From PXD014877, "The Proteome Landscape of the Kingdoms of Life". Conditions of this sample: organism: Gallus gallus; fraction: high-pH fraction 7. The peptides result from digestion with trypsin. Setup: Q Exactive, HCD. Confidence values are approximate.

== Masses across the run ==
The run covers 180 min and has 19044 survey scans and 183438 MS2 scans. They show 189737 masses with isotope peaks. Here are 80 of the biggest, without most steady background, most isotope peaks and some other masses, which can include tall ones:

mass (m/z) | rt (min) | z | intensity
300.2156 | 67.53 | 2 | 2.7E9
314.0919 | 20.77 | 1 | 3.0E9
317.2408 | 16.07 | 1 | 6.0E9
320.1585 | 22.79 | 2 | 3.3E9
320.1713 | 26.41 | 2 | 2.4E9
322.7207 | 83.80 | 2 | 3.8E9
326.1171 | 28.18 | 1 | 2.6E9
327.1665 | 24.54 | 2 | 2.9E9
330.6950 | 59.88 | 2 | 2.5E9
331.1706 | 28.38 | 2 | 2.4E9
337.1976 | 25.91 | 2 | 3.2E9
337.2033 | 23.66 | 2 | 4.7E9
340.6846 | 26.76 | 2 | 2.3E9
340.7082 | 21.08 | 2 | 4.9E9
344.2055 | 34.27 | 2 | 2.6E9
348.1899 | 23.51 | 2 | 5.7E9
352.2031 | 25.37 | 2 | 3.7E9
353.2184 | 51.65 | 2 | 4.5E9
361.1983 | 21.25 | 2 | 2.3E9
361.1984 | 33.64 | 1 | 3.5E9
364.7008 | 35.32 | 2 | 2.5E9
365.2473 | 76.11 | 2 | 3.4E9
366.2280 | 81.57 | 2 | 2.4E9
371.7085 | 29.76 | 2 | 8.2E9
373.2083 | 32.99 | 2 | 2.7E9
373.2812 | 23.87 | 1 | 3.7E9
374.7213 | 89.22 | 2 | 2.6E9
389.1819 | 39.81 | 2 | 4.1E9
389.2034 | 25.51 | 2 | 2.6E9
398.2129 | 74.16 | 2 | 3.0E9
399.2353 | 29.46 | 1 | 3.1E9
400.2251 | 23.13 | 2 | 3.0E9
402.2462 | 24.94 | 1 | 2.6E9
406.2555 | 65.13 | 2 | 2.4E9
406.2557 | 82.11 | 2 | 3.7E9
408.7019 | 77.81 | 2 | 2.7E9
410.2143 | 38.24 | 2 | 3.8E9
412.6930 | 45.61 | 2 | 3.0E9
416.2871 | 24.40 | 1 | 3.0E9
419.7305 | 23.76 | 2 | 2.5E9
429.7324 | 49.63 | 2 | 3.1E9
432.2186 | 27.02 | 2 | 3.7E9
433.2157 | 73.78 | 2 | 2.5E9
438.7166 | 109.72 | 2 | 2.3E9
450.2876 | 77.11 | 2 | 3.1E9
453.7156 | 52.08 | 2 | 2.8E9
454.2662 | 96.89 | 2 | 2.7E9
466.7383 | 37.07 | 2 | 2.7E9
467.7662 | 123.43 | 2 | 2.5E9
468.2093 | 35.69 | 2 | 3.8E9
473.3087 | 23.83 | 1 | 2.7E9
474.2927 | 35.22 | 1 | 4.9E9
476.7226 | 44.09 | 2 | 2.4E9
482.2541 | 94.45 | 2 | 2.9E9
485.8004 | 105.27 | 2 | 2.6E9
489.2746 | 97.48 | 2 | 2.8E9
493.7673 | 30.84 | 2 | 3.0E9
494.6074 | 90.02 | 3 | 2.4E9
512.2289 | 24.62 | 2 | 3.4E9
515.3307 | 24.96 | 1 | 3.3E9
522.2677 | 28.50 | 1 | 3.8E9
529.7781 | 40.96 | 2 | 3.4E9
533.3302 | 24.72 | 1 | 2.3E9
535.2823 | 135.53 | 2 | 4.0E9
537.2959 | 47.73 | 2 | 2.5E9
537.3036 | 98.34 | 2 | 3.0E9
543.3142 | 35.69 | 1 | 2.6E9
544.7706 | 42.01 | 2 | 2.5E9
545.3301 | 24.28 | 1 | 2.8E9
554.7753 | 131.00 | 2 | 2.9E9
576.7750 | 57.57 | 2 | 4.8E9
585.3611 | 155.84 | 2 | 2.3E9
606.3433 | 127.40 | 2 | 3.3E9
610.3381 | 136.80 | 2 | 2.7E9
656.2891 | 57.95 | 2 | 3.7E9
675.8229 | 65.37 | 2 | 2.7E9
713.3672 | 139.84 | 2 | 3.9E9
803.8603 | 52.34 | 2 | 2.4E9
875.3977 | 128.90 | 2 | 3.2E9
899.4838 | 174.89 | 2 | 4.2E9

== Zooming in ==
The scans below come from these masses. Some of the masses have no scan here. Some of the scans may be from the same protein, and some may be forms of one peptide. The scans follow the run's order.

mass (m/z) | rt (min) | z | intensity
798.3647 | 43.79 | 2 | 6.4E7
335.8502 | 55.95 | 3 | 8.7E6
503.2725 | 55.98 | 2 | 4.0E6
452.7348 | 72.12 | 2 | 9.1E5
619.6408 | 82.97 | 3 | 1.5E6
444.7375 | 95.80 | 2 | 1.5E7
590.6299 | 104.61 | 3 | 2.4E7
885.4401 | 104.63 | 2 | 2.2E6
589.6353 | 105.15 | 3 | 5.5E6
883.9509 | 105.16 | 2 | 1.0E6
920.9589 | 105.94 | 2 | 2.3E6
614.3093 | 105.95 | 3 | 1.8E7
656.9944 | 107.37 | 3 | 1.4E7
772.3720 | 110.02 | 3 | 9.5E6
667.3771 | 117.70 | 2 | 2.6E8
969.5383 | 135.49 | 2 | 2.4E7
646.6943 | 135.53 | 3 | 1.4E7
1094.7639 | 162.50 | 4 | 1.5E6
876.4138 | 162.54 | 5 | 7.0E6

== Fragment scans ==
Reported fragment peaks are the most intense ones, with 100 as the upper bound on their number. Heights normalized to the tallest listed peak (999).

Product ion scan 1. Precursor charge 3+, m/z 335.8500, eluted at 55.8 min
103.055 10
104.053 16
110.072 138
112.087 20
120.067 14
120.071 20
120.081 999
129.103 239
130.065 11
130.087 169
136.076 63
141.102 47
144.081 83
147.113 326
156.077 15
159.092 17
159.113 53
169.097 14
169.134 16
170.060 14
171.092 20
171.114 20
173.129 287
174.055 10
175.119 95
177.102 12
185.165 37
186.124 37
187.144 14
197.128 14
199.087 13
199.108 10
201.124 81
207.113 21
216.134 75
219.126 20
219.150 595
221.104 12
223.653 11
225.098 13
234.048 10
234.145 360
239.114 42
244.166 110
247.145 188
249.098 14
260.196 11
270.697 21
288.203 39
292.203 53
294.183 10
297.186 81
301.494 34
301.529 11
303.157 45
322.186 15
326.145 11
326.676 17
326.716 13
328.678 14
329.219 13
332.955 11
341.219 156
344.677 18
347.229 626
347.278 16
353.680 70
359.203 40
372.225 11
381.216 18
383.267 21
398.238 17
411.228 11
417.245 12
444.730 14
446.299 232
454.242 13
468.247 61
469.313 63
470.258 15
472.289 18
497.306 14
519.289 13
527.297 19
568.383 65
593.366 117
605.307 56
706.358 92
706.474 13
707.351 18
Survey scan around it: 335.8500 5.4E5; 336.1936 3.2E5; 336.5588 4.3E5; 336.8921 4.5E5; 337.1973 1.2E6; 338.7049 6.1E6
Likeliest peptide: VSLTHSFSK
Est. probability: 99%
Source protein: Disco interacting B (DIP2B, A0A3Q2U035)
What each peak is: imm. H (110.07), imm. F (120.08), y1-H2O (129.10), y1-NH3 (130.09), y1 (147.11), a2 (159.11), b2-H2O (169.10), y2-H2O (216.13), y2 (234.15), y5 2+ (303.16), THS internal (326.15), y6-H2O 2+ (344.68), y6 2+ (353.68), y3 (381.22), y8-H2O 2+ (444.73), y4 (468.25), y5 (605.31), y6 (706.36)

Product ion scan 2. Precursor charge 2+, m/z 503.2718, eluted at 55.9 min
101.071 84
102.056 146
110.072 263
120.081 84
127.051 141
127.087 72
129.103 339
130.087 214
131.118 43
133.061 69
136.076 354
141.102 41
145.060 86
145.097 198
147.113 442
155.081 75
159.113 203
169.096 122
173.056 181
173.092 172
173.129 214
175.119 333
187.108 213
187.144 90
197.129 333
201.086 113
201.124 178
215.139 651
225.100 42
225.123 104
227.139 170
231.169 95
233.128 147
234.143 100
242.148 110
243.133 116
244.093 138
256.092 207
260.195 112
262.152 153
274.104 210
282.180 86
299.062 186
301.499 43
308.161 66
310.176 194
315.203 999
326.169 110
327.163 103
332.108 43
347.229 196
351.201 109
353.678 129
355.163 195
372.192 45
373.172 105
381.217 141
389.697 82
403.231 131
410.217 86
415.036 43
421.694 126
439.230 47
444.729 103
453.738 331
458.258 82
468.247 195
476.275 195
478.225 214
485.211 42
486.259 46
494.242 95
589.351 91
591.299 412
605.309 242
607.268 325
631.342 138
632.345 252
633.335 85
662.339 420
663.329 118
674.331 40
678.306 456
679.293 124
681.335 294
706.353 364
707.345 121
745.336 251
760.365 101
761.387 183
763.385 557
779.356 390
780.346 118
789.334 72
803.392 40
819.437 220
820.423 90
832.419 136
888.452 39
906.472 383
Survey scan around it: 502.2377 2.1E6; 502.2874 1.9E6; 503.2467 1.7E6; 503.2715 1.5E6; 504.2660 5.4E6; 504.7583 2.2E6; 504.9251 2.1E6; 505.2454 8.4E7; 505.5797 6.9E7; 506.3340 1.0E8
The same neutral mass as scan 1, in a different charge state and at about the same time. The peaks in common include that scan's y1, y2, y3, y4, y5, y6 and y6 2+.
Likeliest peptide: VSLTHSFSK
Est. probability: 99%
Source protein: Disco interacting B (DIP2B, A0A3Q2U035)
What each peak is: imm. H (110.07), imm. F (120.08), y1-H2O (129.10), y1-NH3 (130.09), y1 (147.11), a2 (159.11), b2-H2O (169.10), b2 (187.11), y2 (234.14), b3-H2O (282.18), y6 2+ (353.68), y3 (381.22), y7 2+ (410.22), SLTH internal (439.23), y8-H2O 2+ (444.73), y8 2+ (453.74), y4 (468.25), y5 (605.31), y6 (706.35), y7 (819.44), y8-H2O (888.45), y8 (906.47)

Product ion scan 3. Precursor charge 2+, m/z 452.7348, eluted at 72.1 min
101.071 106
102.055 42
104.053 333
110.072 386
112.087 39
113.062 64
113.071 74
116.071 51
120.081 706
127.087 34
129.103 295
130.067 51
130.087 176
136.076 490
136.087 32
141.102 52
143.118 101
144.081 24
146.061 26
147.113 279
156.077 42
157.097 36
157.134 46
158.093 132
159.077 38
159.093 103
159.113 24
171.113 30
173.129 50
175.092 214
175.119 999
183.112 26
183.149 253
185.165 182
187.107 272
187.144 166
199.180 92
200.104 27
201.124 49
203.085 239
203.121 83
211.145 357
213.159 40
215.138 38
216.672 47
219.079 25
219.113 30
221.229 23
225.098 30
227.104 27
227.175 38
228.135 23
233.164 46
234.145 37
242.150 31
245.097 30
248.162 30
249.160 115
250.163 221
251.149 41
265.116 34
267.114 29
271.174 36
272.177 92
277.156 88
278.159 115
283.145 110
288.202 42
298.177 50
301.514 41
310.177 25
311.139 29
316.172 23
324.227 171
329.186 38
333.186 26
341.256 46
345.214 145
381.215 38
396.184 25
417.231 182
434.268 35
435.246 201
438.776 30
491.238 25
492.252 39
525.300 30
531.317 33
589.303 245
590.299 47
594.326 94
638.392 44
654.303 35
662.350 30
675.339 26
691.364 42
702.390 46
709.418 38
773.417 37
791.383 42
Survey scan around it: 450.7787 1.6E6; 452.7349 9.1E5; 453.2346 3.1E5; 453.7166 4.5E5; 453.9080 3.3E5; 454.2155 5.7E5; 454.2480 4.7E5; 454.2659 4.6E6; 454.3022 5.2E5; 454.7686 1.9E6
Likeliest peptide: MALPM(+15.99)PTK
Est. probability: 99%
Source protein: Disco interacting B (DIP2B, A0A3Q2U035) (or a close relative)
What each peak is: imm. M (104.05), y1-H2O (129.10), y1-NH3 (130.09), y1 (147.11), a2 (175.09), b2 (203.09), y2 (248.16), b3 (316.17), y3 (345.21), y4 (492.25), y5 (589.30), y6-CH4SO (638.39), y6 (702.39), y7 (773.42)

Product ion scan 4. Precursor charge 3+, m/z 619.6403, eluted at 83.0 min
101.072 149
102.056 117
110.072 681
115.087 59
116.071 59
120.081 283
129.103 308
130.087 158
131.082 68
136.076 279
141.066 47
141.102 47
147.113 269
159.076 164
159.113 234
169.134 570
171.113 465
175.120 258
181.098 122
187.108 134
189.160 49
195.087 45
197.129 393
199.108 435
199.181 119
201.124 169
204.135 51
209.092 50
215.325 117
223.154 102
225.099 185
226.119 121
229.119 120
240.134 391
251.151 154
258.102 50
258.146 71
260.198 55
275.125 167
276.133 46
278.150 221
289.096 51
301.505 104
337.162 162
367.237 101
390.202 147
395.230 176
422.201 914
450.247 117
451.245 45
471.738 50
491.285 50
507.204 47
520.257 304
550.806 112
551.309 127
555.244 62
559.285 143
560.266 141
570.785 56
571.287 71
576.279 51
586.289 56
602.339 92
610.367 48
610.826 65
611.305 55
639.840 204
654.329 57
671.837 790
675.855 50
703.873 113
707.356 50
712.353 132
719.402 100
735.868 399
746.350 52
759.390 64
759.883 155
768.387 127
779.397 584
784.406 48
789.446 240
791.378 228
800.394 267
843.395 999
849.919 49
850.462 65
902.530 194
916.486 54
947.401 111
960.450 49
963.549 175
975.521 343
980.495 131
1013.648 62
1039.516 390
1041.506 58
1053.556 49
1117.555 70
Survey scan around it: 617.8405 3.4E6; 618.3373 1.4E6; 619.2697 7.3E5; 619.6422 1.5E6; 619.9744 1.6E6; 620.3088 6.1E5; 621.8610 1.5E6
Likeliest peptide: ASVEGAPQHNM(+15.99)VGLFQR
Est. probability: 99%
Source protein: Solute carrier family 25 member 24 (SLC25A24, A0A3Q2TTG3)
What each peak is: imm. Q (101.07), imm. E (102.06), imm. H (110.07), imm. F (120.08), a2 (131.08), b2-H2O (141.07), b2 (159.08), y1 (175.12), GAP internal (226.12), b3-H2O (240.13), b3 (258.15), y3 (450.25), y9 2+ (559.29), y11-CH4SO 2+ (639.84), y11 2+ (671.84), y13-CH4SO 2+ (703.87), y12 2+ (707.36), y13 2+ (735.87), y14-CH4SO 2+ (768.39), y14-H2O 2+ (791.38), y14 2+ (800.39), y15 2+ (849.92), y8 (980.50), y9-CH4SO (1053.56), y9 (1117.56)

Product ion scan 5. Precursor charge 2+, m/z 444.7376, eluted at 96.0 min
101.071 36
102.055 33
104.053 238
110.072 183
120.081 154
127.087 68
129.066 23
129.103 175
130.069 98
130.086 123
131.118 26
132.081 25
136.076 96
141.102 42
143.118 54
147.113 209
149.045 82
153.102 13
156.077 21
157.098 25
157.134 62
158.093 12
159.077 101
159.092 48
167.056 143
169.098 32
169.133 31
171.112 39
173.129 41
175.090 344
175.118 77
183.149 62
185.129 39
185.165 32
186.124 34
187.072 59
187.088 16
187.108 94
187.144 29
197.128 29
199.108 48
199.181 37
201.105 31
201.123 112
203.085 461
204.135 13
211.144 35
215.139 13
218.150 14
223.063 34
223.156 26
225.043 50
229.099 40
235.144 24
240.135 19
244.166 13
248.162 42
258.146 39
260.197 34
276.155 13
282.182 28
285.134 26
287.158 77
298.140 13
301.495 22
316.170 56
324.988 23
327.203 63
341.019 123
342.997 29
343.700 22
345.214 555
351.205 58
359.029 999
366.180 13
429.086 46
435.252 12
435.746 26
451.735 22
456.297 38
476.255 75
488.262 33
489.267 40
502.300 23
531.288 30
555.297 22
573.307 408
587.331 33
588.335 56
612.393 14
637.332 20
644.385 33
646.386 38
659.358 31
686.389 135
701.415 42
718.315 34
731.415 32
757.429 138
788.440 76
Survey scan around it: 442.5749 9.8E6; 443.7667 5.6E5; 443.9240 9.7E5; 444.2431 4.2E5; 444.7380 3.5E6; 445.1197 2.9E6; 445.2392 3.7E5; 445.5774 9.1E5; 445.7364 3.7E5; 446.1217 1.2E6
Against scan 3, this peptide measures about 15.99 Da lighter. The peaks in common include that scan's b2, b3, y1, y2 and y3. Shifted by that mass: scan 3's y4 to 476.26, y5 to 573.31, y6 to 686.39, y7 to 757.43.
Likeliest peptide: MALPMPTK
Est. probability: 99%
Source protein: Disco interacting B (DIP2B, A0A3Q2U035) (or a close relative)
What each peak is: imm. M (104.05), y1-H2O (129.10), y1-NH3 (130.09), y1 (147.11), a2 (175.09), b2 (203.09), y2 (248.16), ALP internal (282.18), y5 2+ (287.16), b3 (316.17), y3-H2O (327.20), y6 2+ (343.70), y3 (345.21), y4 (476.26), y5-H2O (555.30), y5 (573.31), y6 (686.39), y7 (757.43)

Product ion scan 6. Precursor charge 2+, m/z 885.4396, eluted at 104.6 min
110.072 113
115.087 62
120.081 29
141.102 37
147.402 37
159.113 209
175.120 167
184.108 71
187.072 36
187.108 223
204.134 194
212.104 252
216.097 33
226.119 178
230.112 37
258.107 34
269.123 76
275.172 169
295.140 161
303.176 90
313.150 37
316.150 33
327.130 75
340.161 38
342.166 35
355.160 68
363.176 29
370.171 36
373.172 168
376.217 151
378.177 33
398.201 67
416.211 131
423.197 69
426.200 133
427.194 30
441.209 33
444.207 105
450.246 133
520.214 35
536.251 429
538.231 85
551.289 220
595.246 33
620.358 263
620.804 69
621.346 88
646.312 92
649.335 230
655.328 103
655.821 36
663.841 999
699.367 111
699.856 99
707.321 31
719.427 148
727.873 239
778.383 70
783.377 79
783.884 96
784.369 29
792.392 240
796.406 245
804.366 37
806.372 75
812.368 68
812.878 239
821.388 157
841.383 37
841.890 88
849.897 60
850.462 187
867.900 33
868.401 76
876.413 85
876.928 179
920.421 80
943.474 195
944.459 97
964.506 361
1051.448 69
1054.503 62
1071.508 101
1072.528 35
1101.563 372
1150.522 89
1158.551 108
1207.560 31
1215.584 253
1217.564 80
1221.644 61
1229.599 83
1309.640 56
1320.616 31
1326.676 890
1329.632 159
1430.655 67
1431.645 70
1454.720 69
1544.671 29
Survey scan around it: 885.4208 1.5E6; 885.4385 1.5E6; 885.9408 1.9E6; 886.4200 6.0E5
Against scan 4, this peptide measures about 87.03 Da lighter. Shared peaks include scan 4's y1 and y3. Shifted by that mass, divided by the ion's charge: scan 4's y12 2+ to 663.84 (y11 2+ here).
Likeliest peptide: SVEGAPQHNMVGLFQR
Est. probability: 99%
Source protein: Solute carrier family 25 member 24 (SLC25A24, A0A3Q2TTG3)
What each peak is: imm. H (110.07), imm. F (120.08), a2 (159.11), y1 (175.12), EG internal (187.07), b2 (187.11), PQ internal (226.12), EGA internal (258.11), y2 (303.18), b3 (316.15), b4-H2O (355.16), PQH internal (363.18), b4 (373.17), a5 (416.21), b5-H2O (426.20), b5 (444.21), y3 (450.25), y9 2+ (551.29), y5 (620.36), y11-NH3 2+ (655.33), y11 2+ (663.84), y12 2+ (699.37), y6 (719.43), y13 2+ (727.87), a8 (778.38), y14-H2O 2+ (783.38), y14-NH3 2+ (783.88), y14 2+ (792.39), b8 (806.37), y7 (850.46), prec-NH3 2+ (876.93), b9 (920.42), y8 (964.51), b10 (1051.45), y9 (1101.56), b11 (1150.52), b12 (1207.56), y10 (1229.60), y11-NH3 (1309.64), b13 (1320.62), y11 (1326.68), y13 (1454.72)

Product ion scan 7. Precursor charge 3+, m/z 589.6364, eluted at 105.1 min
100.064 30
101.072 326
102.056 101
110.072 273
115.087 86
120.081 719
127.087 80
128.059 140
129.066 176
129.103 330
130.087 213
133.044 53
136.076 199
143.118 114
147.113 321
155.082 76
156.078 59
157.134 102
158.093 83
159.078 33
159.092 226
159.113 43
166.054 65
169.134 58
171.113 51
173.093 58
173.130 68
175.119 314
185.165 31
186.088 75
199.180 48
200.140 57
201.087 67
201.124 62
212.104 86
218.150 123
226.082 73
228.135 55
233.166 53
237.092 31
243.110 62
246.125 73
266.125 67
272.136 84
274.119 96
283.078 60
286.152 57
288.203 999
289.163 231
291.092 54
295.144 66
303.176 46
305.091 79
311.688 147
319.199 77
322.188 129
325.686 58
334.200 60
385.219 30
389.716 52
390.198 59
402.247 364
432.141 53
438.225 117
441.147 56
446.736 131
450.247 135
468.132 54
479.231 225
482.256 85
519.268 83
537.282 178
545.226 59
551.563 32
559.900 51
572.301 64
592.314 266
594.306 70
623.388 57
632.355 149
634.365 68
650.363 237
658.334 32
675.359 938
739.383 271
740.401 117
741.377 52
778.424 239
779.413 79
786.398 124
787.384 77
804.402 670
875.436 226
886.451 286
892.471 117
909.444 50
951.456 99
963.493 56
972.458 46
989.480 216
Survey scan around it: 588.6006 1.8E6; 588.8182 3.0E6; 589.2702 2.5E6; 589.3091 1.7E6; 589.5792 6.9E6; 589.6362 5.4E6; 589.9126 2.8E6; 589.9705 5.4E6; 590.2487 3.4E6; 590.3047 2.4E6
Likeliest peptide: ALHQSLQNAESWINR
Est. probability: 99%
Source protein: Disco interacting B (DIP2B, A0A3Q2U035)
What each peak is: imm. Q (101.07), imm. E (102.06), imm. H (110.07), a2 (157.13), y1-NH3 (158.09), imm. W (159.09), AE-CO internal (173.09), SL-CO internal (173.13), y1 (175.12), NA internal (186.09), IN-CO internal (200.14), AE internal (201.09), SL internal (201.12), IN internal (228.14), QN internal (243.11), SW-CO internal (246.13), HQ internal (266.13), y2-NH3 (272.14), SW internal (274.12), y4-NH3 2+ (286.15), y2 (289.16), b3 (322.19), b6 2+ (325.69), y3-NH3 (385.22), b7 2+ (389.72), y3 (402.25), y7 2+ (438.23), b8 2+ (446.74), b4 (450.25), b9 2+ (482.26), b5-H2O (519.27), b5 (537.28), b6-H2O (632.36), b6 (650.36), y5-NH3 (658.33), y5 (675.36), b7 (778.42), y6-H2O (786.40), y6-NH3 (787.38), y6 (804.40), y7 (875.44), b8 (892.47), y8-NH3 (972.46), y8 (989.48)

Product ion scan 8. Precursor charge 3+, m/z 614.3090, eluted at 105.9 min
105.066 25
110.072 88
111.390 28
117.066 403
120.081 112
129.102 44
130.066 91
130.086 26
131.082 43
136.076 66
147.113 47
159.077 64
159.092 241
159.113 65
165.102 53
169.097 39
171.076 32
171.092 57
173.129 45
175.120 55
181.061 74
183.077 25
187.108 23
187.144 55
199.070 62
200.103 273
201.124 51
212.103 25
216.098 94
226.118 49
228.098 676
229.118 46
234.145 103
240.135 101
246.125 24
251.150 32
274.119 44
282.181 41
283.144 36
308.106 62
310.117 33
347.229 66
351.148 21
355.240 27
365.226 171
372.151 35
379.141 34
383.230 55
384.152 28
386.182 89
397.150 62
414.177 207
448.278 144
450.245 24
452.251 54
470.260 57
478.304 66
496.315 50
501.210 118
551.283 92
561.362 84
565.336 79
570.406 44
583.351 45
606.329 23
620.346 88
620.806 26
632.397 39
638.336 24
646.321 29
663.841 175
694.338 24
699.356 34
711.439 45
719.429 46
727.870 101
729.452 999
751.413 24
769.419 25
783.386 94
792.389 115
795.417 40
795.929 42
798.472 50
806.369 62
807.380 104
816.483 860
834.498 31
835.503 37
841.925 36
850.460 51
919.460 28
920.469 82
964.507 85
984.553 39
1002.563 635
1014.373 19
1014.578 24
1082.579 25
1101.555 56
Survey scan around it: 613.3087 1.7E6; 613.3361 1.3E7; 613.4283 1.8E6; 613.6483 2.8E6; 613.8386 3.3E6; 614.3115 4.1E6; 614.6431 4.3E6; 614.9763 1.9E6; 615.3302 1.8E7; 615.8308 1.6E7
Compared with scan 4, this peptide measures about 15.99 Da lighter. Recurring here: scan 4's b2, y1 and y3. Shifted by that mass, divided by the ion's charge: scan 4's y8 to 964.51, y9 to 1101.56, y9 2+ to 551.28, y11 2+ to 663.84, y12 2+ to 699.36.
Likeliest peptide: ASVEGAPQHNMVGLFQR
Est. probability: 99%
Source protein: Solute carrier family 25 member 24 (SLC25A24, A0A3Q2TTG3)
What each peak is: imm. H (110.07), imm. F (120.08), a2 (131.08), b2 (159.08), y1 (175.12), b3-H2O (240.14), y3 (450.25), y9 2+ (551.28), y5 (620.35), y11 2+ (663.84), y12 2+ (699.36), y6 (719.43), y13 2+ (727.87), y14-H2O 2+ (783.39), y14 2+ (792.39), y15 2+ (841.93), y7 (850.46), y8 (964.51), y9 (1101.56)

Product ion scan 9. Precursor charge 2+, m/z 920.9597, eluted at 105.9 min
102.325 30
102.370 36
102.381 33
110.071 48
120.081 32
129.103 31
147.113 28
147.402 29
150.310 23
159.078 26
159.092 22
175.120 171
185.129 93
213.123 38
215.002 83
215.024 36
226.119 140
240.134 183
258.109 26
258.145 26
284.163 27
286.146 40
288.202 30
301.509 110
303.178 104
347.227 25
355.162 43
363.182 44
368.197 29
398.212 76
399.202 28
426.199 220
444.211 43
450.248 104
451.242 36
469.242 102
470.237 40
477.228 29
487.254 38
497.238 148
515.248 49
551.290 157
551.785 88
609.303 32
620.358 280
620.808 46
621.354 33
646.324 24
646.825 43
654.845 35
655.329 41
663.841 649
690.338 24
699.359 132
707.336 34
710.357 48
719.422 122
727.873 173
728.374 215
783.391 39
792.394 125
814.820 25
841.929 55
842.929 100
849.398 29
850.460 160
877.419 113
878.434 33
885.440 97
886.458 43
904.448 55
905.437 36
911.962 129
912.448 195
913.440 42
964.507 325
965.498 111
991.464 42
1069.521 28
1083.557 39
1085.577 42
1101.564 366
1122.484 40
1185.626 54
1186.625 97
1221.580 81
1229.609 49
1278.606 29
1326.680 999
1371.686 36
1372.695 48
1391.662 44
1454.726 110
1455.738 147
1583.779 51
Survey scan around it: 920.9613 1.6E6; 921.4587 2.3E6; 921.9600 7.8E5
Same neutral mass as scan 8, at another charge and at about the same time. The peaks in common include scan 8's y8, y9, y9 2+, y11 2+, y12 2+, y13 2+, y14 2+ and y15 2+.
Likeliest peptide: ASVEGAPQHNMVGLFQR
Est. probability: 99%
Source protein: Solute carrier family 25 member 24 (SLC25A24, A0A3Q2TTG3)
What each peak is: imm. H (110.07), imm. F (120.08), b2 (159.08), y1 (175.12), PQ internal (226.12), b3-H2O (240.13), EGA internal (258.11), b3 (258.15), y2 (303.18), EGAP internal (355.16), b5-H2O (426.20), b5 (444.21), y3 (450.25), a6 (487.25), b6-H2O (497.24), b6 (515.25), y9 2+ (551.29), y5 (620.36), y11-NH3 2+ (655.33), y11 2+ (663.84), y12 2+ (699.36), PQHNMV internal (707.34), y6 (719.42), y13 2+ (727.87), y13 2+ 13C (728.37), y14-H2O 2+ (783.39), y14 2+ (792.39), y15 2+ (841.93), y7 (850.46), b9 (877.42), y16 2+ (885.44), prec-H2O 2+ (911.96), prec-NH3 2+ (912.45), y8 (964.51), b10 (991.46), y9 (1101.56), b12 (1221.58), y10 (1229.61), b13 (1278.61), y11 (1326.68), b14 (1391.66), y13 (1454.73), y13 13C (1455.74), y14 (1583.78)

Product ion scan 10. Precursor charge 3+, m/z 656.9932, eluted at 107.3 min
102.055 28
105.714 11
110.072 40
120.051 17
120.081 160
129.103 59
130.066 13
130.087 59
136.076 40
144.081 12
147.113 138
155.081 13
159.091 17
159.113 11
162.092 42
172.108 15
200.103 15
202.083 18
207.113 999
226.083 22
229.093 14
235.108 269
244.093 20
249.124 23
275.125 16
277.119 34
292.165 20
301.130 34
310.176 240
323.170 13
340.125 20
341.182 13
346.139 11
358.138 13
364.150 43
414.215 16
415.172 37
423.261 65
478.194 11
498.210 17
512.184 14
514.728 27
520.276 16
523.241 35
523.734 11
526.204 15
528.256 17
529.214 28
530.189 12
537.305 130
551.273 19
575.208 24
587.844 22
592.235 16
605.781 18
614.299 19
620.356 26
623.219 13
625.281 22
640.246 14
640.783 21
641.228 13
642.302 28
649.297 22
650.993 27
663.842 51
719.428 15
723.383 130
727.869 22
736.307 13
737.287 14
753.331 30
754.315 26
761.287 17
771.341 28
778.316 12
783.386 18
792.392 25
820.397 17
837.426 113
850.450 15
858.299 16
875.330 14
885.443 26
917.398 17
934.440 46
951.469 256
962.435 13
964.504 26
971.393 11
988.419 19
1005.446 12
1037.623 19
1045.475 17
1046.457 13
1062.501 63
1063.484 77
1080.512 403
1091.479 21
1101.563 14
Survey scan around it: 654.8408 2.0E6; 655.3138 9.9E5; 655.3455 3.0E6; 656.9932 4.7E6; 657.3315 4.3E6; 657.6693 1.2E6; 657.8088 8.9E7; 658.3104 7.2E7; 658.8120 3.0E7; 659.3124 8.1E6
Relative to scan 8, the neutral mass is about 128.05 Da heavier. Recurring here: that scan's y5, y8, y9, y11 2+, y13 2+ and y14 2+.
Likeliest peptide: QASVEGAPQHNMVGLFQR
Est. probability: 70%
Alternatives: another sequence or form 30%
Source protein: Solute carrier family 25 member 24 (SLC25A24, A0A3Q2TTG3), if the peptide is right
What each peak is: imm. E (102.06), imm. H (110.07), imm. F (120.08), a2 (172.11), b2 (200.10), y5 (620.36), prec-H2O 3+ (650.99), y11 2+ (663.84), y13 2+ (727.87), y14-H2O 2+ (783.39), y14 2+ (792.39), y16 2+ (885.44), y8 (964.50), y9 (1101.56)

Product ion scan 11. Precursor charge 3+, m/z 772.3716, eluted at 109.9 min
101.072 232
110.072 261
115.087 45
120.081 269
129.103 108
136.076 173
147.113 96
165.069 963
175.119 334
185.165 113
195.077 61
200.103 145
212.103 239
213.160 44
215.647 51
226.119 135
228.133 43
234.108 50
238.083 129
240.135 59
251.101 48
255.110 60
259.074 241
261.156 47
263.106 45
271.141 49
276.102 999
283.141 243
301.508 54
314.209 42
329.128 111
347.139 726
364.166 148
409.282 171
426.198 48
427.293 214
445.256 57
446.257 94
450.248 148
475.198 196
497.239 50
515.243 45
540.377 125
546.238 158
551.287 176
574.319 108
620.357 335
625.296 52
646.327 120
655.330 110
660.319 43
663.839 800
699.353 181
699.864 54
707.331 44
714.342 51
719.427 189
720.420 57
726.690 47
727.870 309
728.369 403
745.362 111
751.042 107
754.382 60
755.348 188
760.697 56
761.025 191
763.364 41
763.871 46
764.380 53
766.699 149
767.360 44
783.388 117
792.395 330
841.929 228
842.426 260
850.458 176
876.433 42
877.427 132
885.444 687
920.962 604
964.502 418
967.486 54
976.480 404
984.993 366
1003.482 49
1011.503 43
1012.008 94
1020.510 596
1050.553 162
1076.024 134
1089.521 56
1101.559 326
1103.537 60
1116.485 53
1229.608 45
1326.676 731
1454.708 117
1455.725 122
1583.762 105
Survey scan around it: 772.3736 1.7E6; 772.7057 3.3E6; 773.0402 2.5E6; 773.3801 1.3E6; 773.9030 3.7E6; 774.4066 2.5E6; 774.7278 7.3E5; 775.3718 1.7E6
Compared with scan 8, the neutral mass is about 474.19 Da heavier. Shared peaks include scan 8's y8, y9, y9 2+, y11 2+, y12 2+, y13 2+, y14 2+ and y15 2+.
Likeliest peptide: M(+15.99)QAQASVEGAPQHNMVGLFQR
Est. probability: 99%
Source protein: Solute carrier family 25 member 24 (SLC25A24, A0A3Q2TTG3)
What each peak is: imm. Q (101.07), imm. H (110.07), imm. F (120.08), y1 (175.12), QA internal (200.10), b2-CH4SO (212.10), PQ internal (226.12), b2-NH3 (259.07), AQA internal (271.14), b2 (276.10), b3-CH4SO (283.14), b3-H2O (329.13), b3 (347.14), y3 (450.25), b4 (475.20), b5 (546.24), y9 2+ (551.29), y5 (620.36), y11-NH3 2+ (655.33), y11 2+ (663.84), y12 2+ (699.35), PQHNMV internal (707.33), y6 (719.43), y13 2+ (727.87), y13 2+ 13C (728.37), prec-CH4SO 3+ (751.04), prec-NH3 3+ (766.70), y14-H2O 2+ (783.39), y14 2+ (792.40), y15 2+ (841.93), y15 2+ 13C (842.43), y7 (850.46), y16-H2O 2+ (876.43), y16 2+ (885.44), y17 2+ (920.96), y8 (964.50), y18-NH3 2+ (976.48), y18 2+ (984.99), y19-H2O 2+ (1011.50), y19-NH3 2+ (1012.01), y19 2+ (1020.51), y20-NH3 2+ (1076.02), y9 (1101.56), y10 (1229.61), y11 (1326.68), y14 (1583.76)

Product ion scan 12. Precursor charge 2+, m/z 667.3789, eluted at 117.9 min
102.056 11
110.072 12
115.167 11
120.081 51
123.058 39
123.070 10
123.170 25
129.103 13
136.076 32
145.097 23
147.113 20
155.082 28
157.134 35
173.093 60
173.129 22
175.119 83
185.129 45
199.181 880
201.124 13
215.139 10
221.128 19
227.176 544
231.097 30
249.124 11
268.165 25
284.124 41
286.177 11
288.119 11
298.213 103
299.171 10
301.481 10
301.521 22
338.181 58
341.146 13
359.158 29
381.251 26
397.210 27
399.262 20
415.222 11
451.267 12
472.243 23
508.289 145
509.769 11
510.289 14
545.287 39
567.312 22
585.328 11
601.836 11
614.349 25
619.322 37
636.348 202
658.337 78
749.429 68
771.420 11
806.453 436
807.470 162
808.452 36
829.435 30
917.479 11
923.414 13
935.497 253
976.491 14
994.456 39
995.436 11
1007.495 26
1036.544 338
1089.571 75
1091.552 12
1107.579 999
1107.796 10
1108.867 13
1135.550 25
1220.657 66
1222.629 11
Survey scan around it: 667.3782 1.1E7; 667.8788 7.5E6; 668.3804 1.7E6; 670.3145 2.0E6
Likeliest peptide: IIATEGIQGLYR
Est. probability: 99%
Source protein: Solute carrier family 25 member 24 (SLC25A24, A0A3Q2TTG3)
What each peak is: imm. E (102.06), imm. Y (136.08), AT-CO internal (145.10), AT-H2O internal (155.08), IA-CO internal (157.13), AT internal (173.09), y1 (175.12), IA internal (185.13), a2 (199.18), b2 (227.18), TE internal (231.10), IAT-H2O internal (268.17), IAT internal (286.18), TEG internal (288.12), b3 (298.21), GIQ internal (299.17), y2 (338.18), ATEG internal (359.16), b4-H2O (381.25), b4 (399.26), IATE internal (415.22), y3 (451.27), y4 (508.29), y9-H2O 2+ (509.77), b5-H2O (510.29), y10-H2O 2+ (545.29), b6-H2O (567.31), b6 (585.33), y11-H2O 2+ (601.84), y5-NH3 (619.32), y5 (636.35), y6 (749.43), y7 (806.45), b8-H2O (808.45), y8-H2O (917.48), y8 (935.50), y9 (1036.54), y10-H2O (1089.57), y10 (1107.58), y11 (1220.66)

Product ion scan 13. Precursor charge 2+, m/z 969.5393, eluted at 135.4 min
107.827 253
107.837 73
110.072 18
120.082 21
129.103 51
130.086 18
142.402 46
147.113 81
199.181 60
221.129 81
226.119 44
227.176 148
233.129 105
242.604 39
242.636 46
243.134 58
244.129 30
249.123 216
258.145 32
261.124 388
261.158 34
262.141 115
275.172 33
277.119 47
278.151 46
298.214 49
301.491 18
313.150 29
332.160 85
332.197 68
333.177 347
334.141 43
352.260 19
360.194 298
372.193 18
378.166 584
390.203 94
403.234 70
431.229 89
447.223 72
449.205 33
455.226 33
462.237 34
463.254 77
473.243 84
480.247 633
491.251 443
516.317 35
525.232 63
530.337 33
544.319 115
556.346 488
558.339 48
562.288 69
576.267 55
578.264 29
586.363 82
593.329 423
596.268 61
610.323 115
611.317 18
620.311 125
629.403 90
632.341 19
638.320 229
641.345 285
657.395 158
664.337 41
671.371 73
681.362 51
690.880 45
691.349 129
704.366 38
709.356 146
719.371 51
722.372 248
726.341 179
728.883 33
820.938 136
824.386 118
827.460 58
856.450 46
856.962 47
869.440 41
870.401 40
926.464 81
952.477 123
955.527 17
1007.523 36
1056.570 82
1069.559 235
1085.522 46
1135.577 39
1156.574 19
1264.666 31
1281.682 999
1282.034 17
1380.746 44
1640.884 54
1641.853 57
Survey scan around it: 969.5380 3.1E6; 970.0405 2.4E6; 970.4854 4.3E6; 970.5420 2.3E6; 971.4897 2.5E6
Likeliest peptide: LLAPYVPQTQGVDPALQK
Est. probability: 99%
Source protein: Disco interacting B (DIP2B, A0A3Q2U035)
What each peak is: y1-H2O (129.10), y1-NH3 (130.09), y1 (147.11), a2 (199.18), b2 (227.18), y2-NH3 (258.15), y2 (275.17), b3 (298.21), APY internal (332.16), PYV internal (360.19), APYV internal (431.23), PQTQ internal (455.23), y5 (556.35), PQTQGV internal (611.32), a6 (629.40), y12-H2O 2+ (632.34), y12 2+ (641.35), b6 (657.40), y6 (671.37), y13 2+ (690.88), y15 2+ (820.94), y8 (827.46), y16 2+ (856.45), y9 (955.53), y10 (1056.57), y12-NH3 (1264.67), y12 (1281.68), y13 (1380.75), y15 (1640.88)

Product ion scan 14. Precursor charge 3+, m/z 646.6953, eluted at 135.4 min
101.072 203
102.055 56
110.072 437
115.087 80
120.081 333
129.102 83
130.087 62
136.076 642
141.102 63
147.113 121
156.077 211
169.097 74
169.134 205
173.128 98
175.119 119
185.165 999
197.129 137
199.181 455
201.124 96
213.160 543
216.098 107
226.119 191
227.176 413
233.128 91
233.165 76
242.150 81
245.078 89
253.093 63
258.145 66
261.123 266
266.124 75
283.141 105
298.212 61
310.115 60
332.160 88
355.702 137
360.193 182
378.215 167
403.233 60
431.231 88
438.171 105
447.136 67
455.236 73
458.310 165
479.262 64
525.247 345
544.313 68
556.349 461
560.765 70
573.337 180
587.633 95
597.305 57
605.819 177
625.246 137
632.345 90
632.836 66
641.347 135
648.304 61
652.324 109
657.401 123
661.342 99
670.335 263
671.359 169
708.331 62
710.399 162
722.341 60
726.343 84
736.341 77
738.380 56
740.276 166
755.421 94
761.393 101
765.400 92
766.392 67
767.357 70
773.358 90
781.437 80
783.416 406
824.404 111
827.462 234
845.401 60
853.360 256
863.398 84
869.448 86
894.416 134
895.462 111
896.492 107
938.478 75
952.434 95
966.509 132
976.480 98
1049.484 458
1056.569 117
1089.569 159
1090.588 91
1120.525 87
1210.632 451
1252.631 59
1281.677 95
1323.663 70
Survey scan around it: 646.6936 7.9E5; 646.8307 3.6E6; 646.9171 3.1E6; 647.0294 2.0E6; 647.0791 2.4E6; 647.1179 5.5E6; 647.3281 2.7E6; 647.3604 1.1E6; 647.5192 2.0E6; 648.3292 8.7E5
Same neutral mass as scan 13, at another charge and at about the same time. Shared peaks include that scan's b3, b6, y1, y5, y8, y10, y12 and y12 2+.
Likeliest peptide: LLAPYVPQTQGVDPALQK
Est. probability: 90%
Source protein: Disco interacting B (DIP2B, A0A3Q2U035)
What each peak is: imm. Q (101.07), y1-H2O (129.10), y1-NH3 (130.09), imm. Y (136.08), y1 (147.11), a2 (199.18), b2 (227.18), y2-NH3 (258.15), b3 (298.21), APY internal (332.16), PYV internal (360.19), APYV internal (431.23), y5 (556.35), y12-H2O 2+ (632.35), y12-NH3 2+ (632.84), y12 2+ (641.35), b6 (657.40), y8 (827.46), y10 (1056.57), y12 (1281.68)

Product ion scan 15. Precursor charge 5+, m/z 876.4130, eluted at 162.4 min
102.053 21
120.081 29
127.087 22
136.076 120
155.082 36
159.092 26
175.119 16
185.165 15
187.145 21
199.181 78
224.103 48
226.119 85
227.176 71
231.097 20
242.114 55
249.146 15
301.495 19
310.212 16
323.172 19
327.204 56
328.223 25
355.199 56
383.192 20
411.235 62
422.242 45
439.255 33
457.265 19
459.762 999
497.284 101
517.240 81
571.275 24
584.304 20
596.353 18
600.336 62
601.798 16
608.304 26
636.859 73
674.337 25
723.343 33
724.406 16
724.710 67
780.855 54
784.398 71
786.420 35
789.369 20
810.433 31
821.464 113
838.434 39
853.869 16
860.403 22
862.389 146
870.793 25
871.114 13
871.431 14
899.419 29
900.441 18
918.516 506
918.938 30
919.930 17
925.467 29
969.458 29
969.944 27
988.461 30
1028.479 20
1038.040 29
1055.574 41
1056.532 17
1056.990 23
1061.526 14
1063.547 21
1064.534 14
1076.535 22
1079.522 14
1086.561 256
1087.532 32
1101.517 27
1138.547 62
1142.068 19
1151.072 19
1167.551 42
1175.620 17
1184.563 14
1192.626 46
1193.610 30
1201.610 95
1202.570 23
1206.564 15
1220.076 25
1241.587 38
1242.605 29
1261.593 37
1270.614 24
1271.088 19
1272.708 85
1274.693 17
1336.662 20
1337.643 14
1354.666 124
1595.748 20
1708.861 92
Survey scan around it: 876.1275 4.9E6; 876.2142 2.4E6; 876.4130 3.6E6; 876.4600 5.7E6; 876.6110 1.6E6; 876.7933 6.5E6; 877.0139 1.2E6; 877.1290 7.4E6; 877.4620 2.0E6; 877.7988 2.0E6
Likeliest peptide: GPLGDSHLGEIWVNSPHTASGYYTIYDNETLQADHFNTR via the M+2 peak
Est. probability: 90%
Source protein: Disco interacting B (DIP2B, A0A3Q2U035)
What each peak is: imm. F (120.08), a2 (127.09), imm. Y (136.08), b2 (155.08), imm. W (159.09), y1 (175.12), y10 2+ (601.80), y5 (674.34), y12 2+ (723.34), y13 2+ (780.86), y6 (789.37), y14-NH3 2+ (853.87), y7 (860.40), y14 2+ (862.39), y15 2+ (918.94), y16 2+ (969.46), y8 (988.46), b21 2+ (1056.99), b11 (1076.54), b22 2+ (1138.55), y10-H2O (1184.56), y10 (1202.57), b23 2+ (1220.08), b24-H2O 2+ (1261.59), b24 2+ (1270.61)

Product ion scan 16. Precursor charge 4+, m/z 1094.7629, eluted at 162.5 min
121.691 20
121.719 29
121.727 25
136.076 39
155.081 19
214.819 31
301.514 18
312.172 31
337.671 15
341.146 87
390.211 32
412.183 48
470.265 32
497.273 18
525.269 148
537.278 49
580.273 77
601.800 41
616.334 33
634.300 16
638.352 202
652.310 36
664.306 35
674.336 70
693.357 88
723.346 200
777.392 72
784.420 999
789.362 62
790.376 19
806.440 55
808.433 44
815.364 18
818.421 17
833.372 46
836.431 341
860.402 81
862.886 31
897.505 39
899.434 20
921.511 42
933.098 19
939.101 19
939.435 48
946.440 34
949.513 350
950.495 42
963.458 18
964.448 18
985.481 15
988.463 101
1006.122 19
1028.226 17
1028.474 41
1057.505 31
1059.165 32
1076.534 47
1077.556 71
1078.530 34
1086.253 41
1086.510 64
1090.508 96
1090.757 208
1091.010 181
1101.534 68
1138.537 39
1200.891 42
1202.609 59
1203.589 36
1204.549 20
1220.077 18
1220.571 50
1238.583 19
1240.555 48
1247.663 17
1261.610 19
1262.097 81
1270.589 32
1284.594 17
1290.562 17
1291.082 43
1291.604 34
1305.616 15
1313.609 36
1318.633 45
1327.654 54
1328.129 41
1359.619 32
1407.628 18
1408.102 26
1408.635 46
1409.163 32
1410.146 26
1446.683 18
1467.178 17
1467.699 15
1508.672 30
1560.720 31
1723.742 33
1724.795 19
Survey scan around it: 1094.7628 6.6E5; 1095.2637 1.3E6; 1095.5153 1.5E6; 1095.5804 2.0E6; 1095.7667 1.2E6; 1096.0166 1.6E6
Likeliest peptide: GPLGDSHLGEIWVNSPHTASGYYTIYDNETLQADHFNTR
Est. probability: 99%
Source protein: Disco interacting B (DIP2B, A0A3Q2U035)
What each peak is: imm. Y (136.08), b2 (155.08), y5 2+ (337.67), y3 (390.21), y4 (537.28), y10 2+ (601.80), b7 (664.31), y5 (674.34), y12 2+ (723.35), b8 (777.39), y6 (789.36), y7 (860.40), b26 3+ (939.44), b10 (963.46), y8 (988.46), b11 (1076.53), prec-NH3 4+ (1090.51), prec-NH3 4+ 13C (1090.76), prec-NH3 4+ 13C2 (1091.01), y9 (1101.53), b22 2+ (1138.54), y10 (1202.61), y20 2+ (1204.55), b23 2+ (1220.08), b23 2+ 13C (1220.57), b24-H2O 2+ (1261.61), b24-NH3 2+ (1262.10), b24 2+ (1270.59), y22 2+ (1290.56), y11-H2O (1313.61), b25-NH3 2+ (1318.63), y24 2+ (1407.63), y13 (1560.72), y14 (1723.74)

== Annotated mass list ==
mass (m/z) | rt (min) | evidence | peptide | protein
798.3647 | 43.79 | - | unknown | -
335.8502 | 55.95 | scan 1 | VSLTHSFSK | DIP2B
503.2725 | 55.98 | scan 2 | VSLTHSFSK | DIP2B
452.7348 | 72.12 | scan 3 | MALPM(+15.99)PTK | DIP2B (or a close relative)
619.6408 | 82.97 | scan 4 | ASVEGAPQHNM(+15.99)VGLFQR | SLC25A24
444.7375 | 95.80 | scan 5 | MALPMPTK | DIP2B (or a close relative)
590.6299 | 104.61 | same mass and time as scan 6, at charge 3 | SVEGAPQHNMVGLFQR | SLC25A24
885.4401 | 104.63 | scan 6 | SVEGAPQHNMVGLFQR | SLC25A24
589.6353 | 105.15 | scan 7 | ALHQSLQNAESWINR | DIP2B
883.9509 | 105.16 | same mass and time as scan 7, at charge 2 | ALHQSLQNAESWINR | DIP2B
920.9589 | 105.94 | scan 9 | ASVEGAPQHNMVGLFQR | SLC25A24
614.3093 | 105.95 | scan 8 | ASVEGAPQHNMVGLFQR | SLC25A24
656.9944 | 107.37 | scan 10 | QASVEGAPQHNMVGLFQR (uncertain) | SLC25A24, if the peptide is right
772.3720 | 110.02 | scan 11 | M(+15.99)QAQASVEGAPQHNMVGLFQR | SLC25A24
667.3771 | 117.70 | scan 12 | IIATEGIQGLYR | SLC25A24
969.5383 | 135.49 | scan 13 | LLAPYVPQTQGVDPALQK | DIP2B
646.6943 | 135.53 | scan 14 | LLAPYVPQTQGVDPALQK | DIP2B
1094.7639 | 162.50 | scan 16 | GPLGDSHLGEIWVNSPHTASGYYTIYDNETLQADHFNTR | DIP2B
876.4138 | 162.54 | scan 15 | GPLGDSHLGEIWVNSPHTASGYYTIYDNETLQADHFNTR via the M+2 peak | DIP2B

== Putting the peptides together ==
- Scans 1, 2, 3, 5, 7, 13, 14, 15 and 16: 5 peptides of Disco interacting B (DIP2B, A0A3Q2U035). These scans cover residues 44-61, 119-126, 163-177, 1288-1296 and 1379-1417 of its 1572 residues. 1 of the peptides could also come from a close relative.
- Scans 4, 6, 8, 9, 11 and 12: 4 peptides of Solute carrier family 25 member 24 (SLC25A24, A0A3Q2TTG3). These scans cover residues 413-445 of its 475 residues. Scan 10 may belong here too.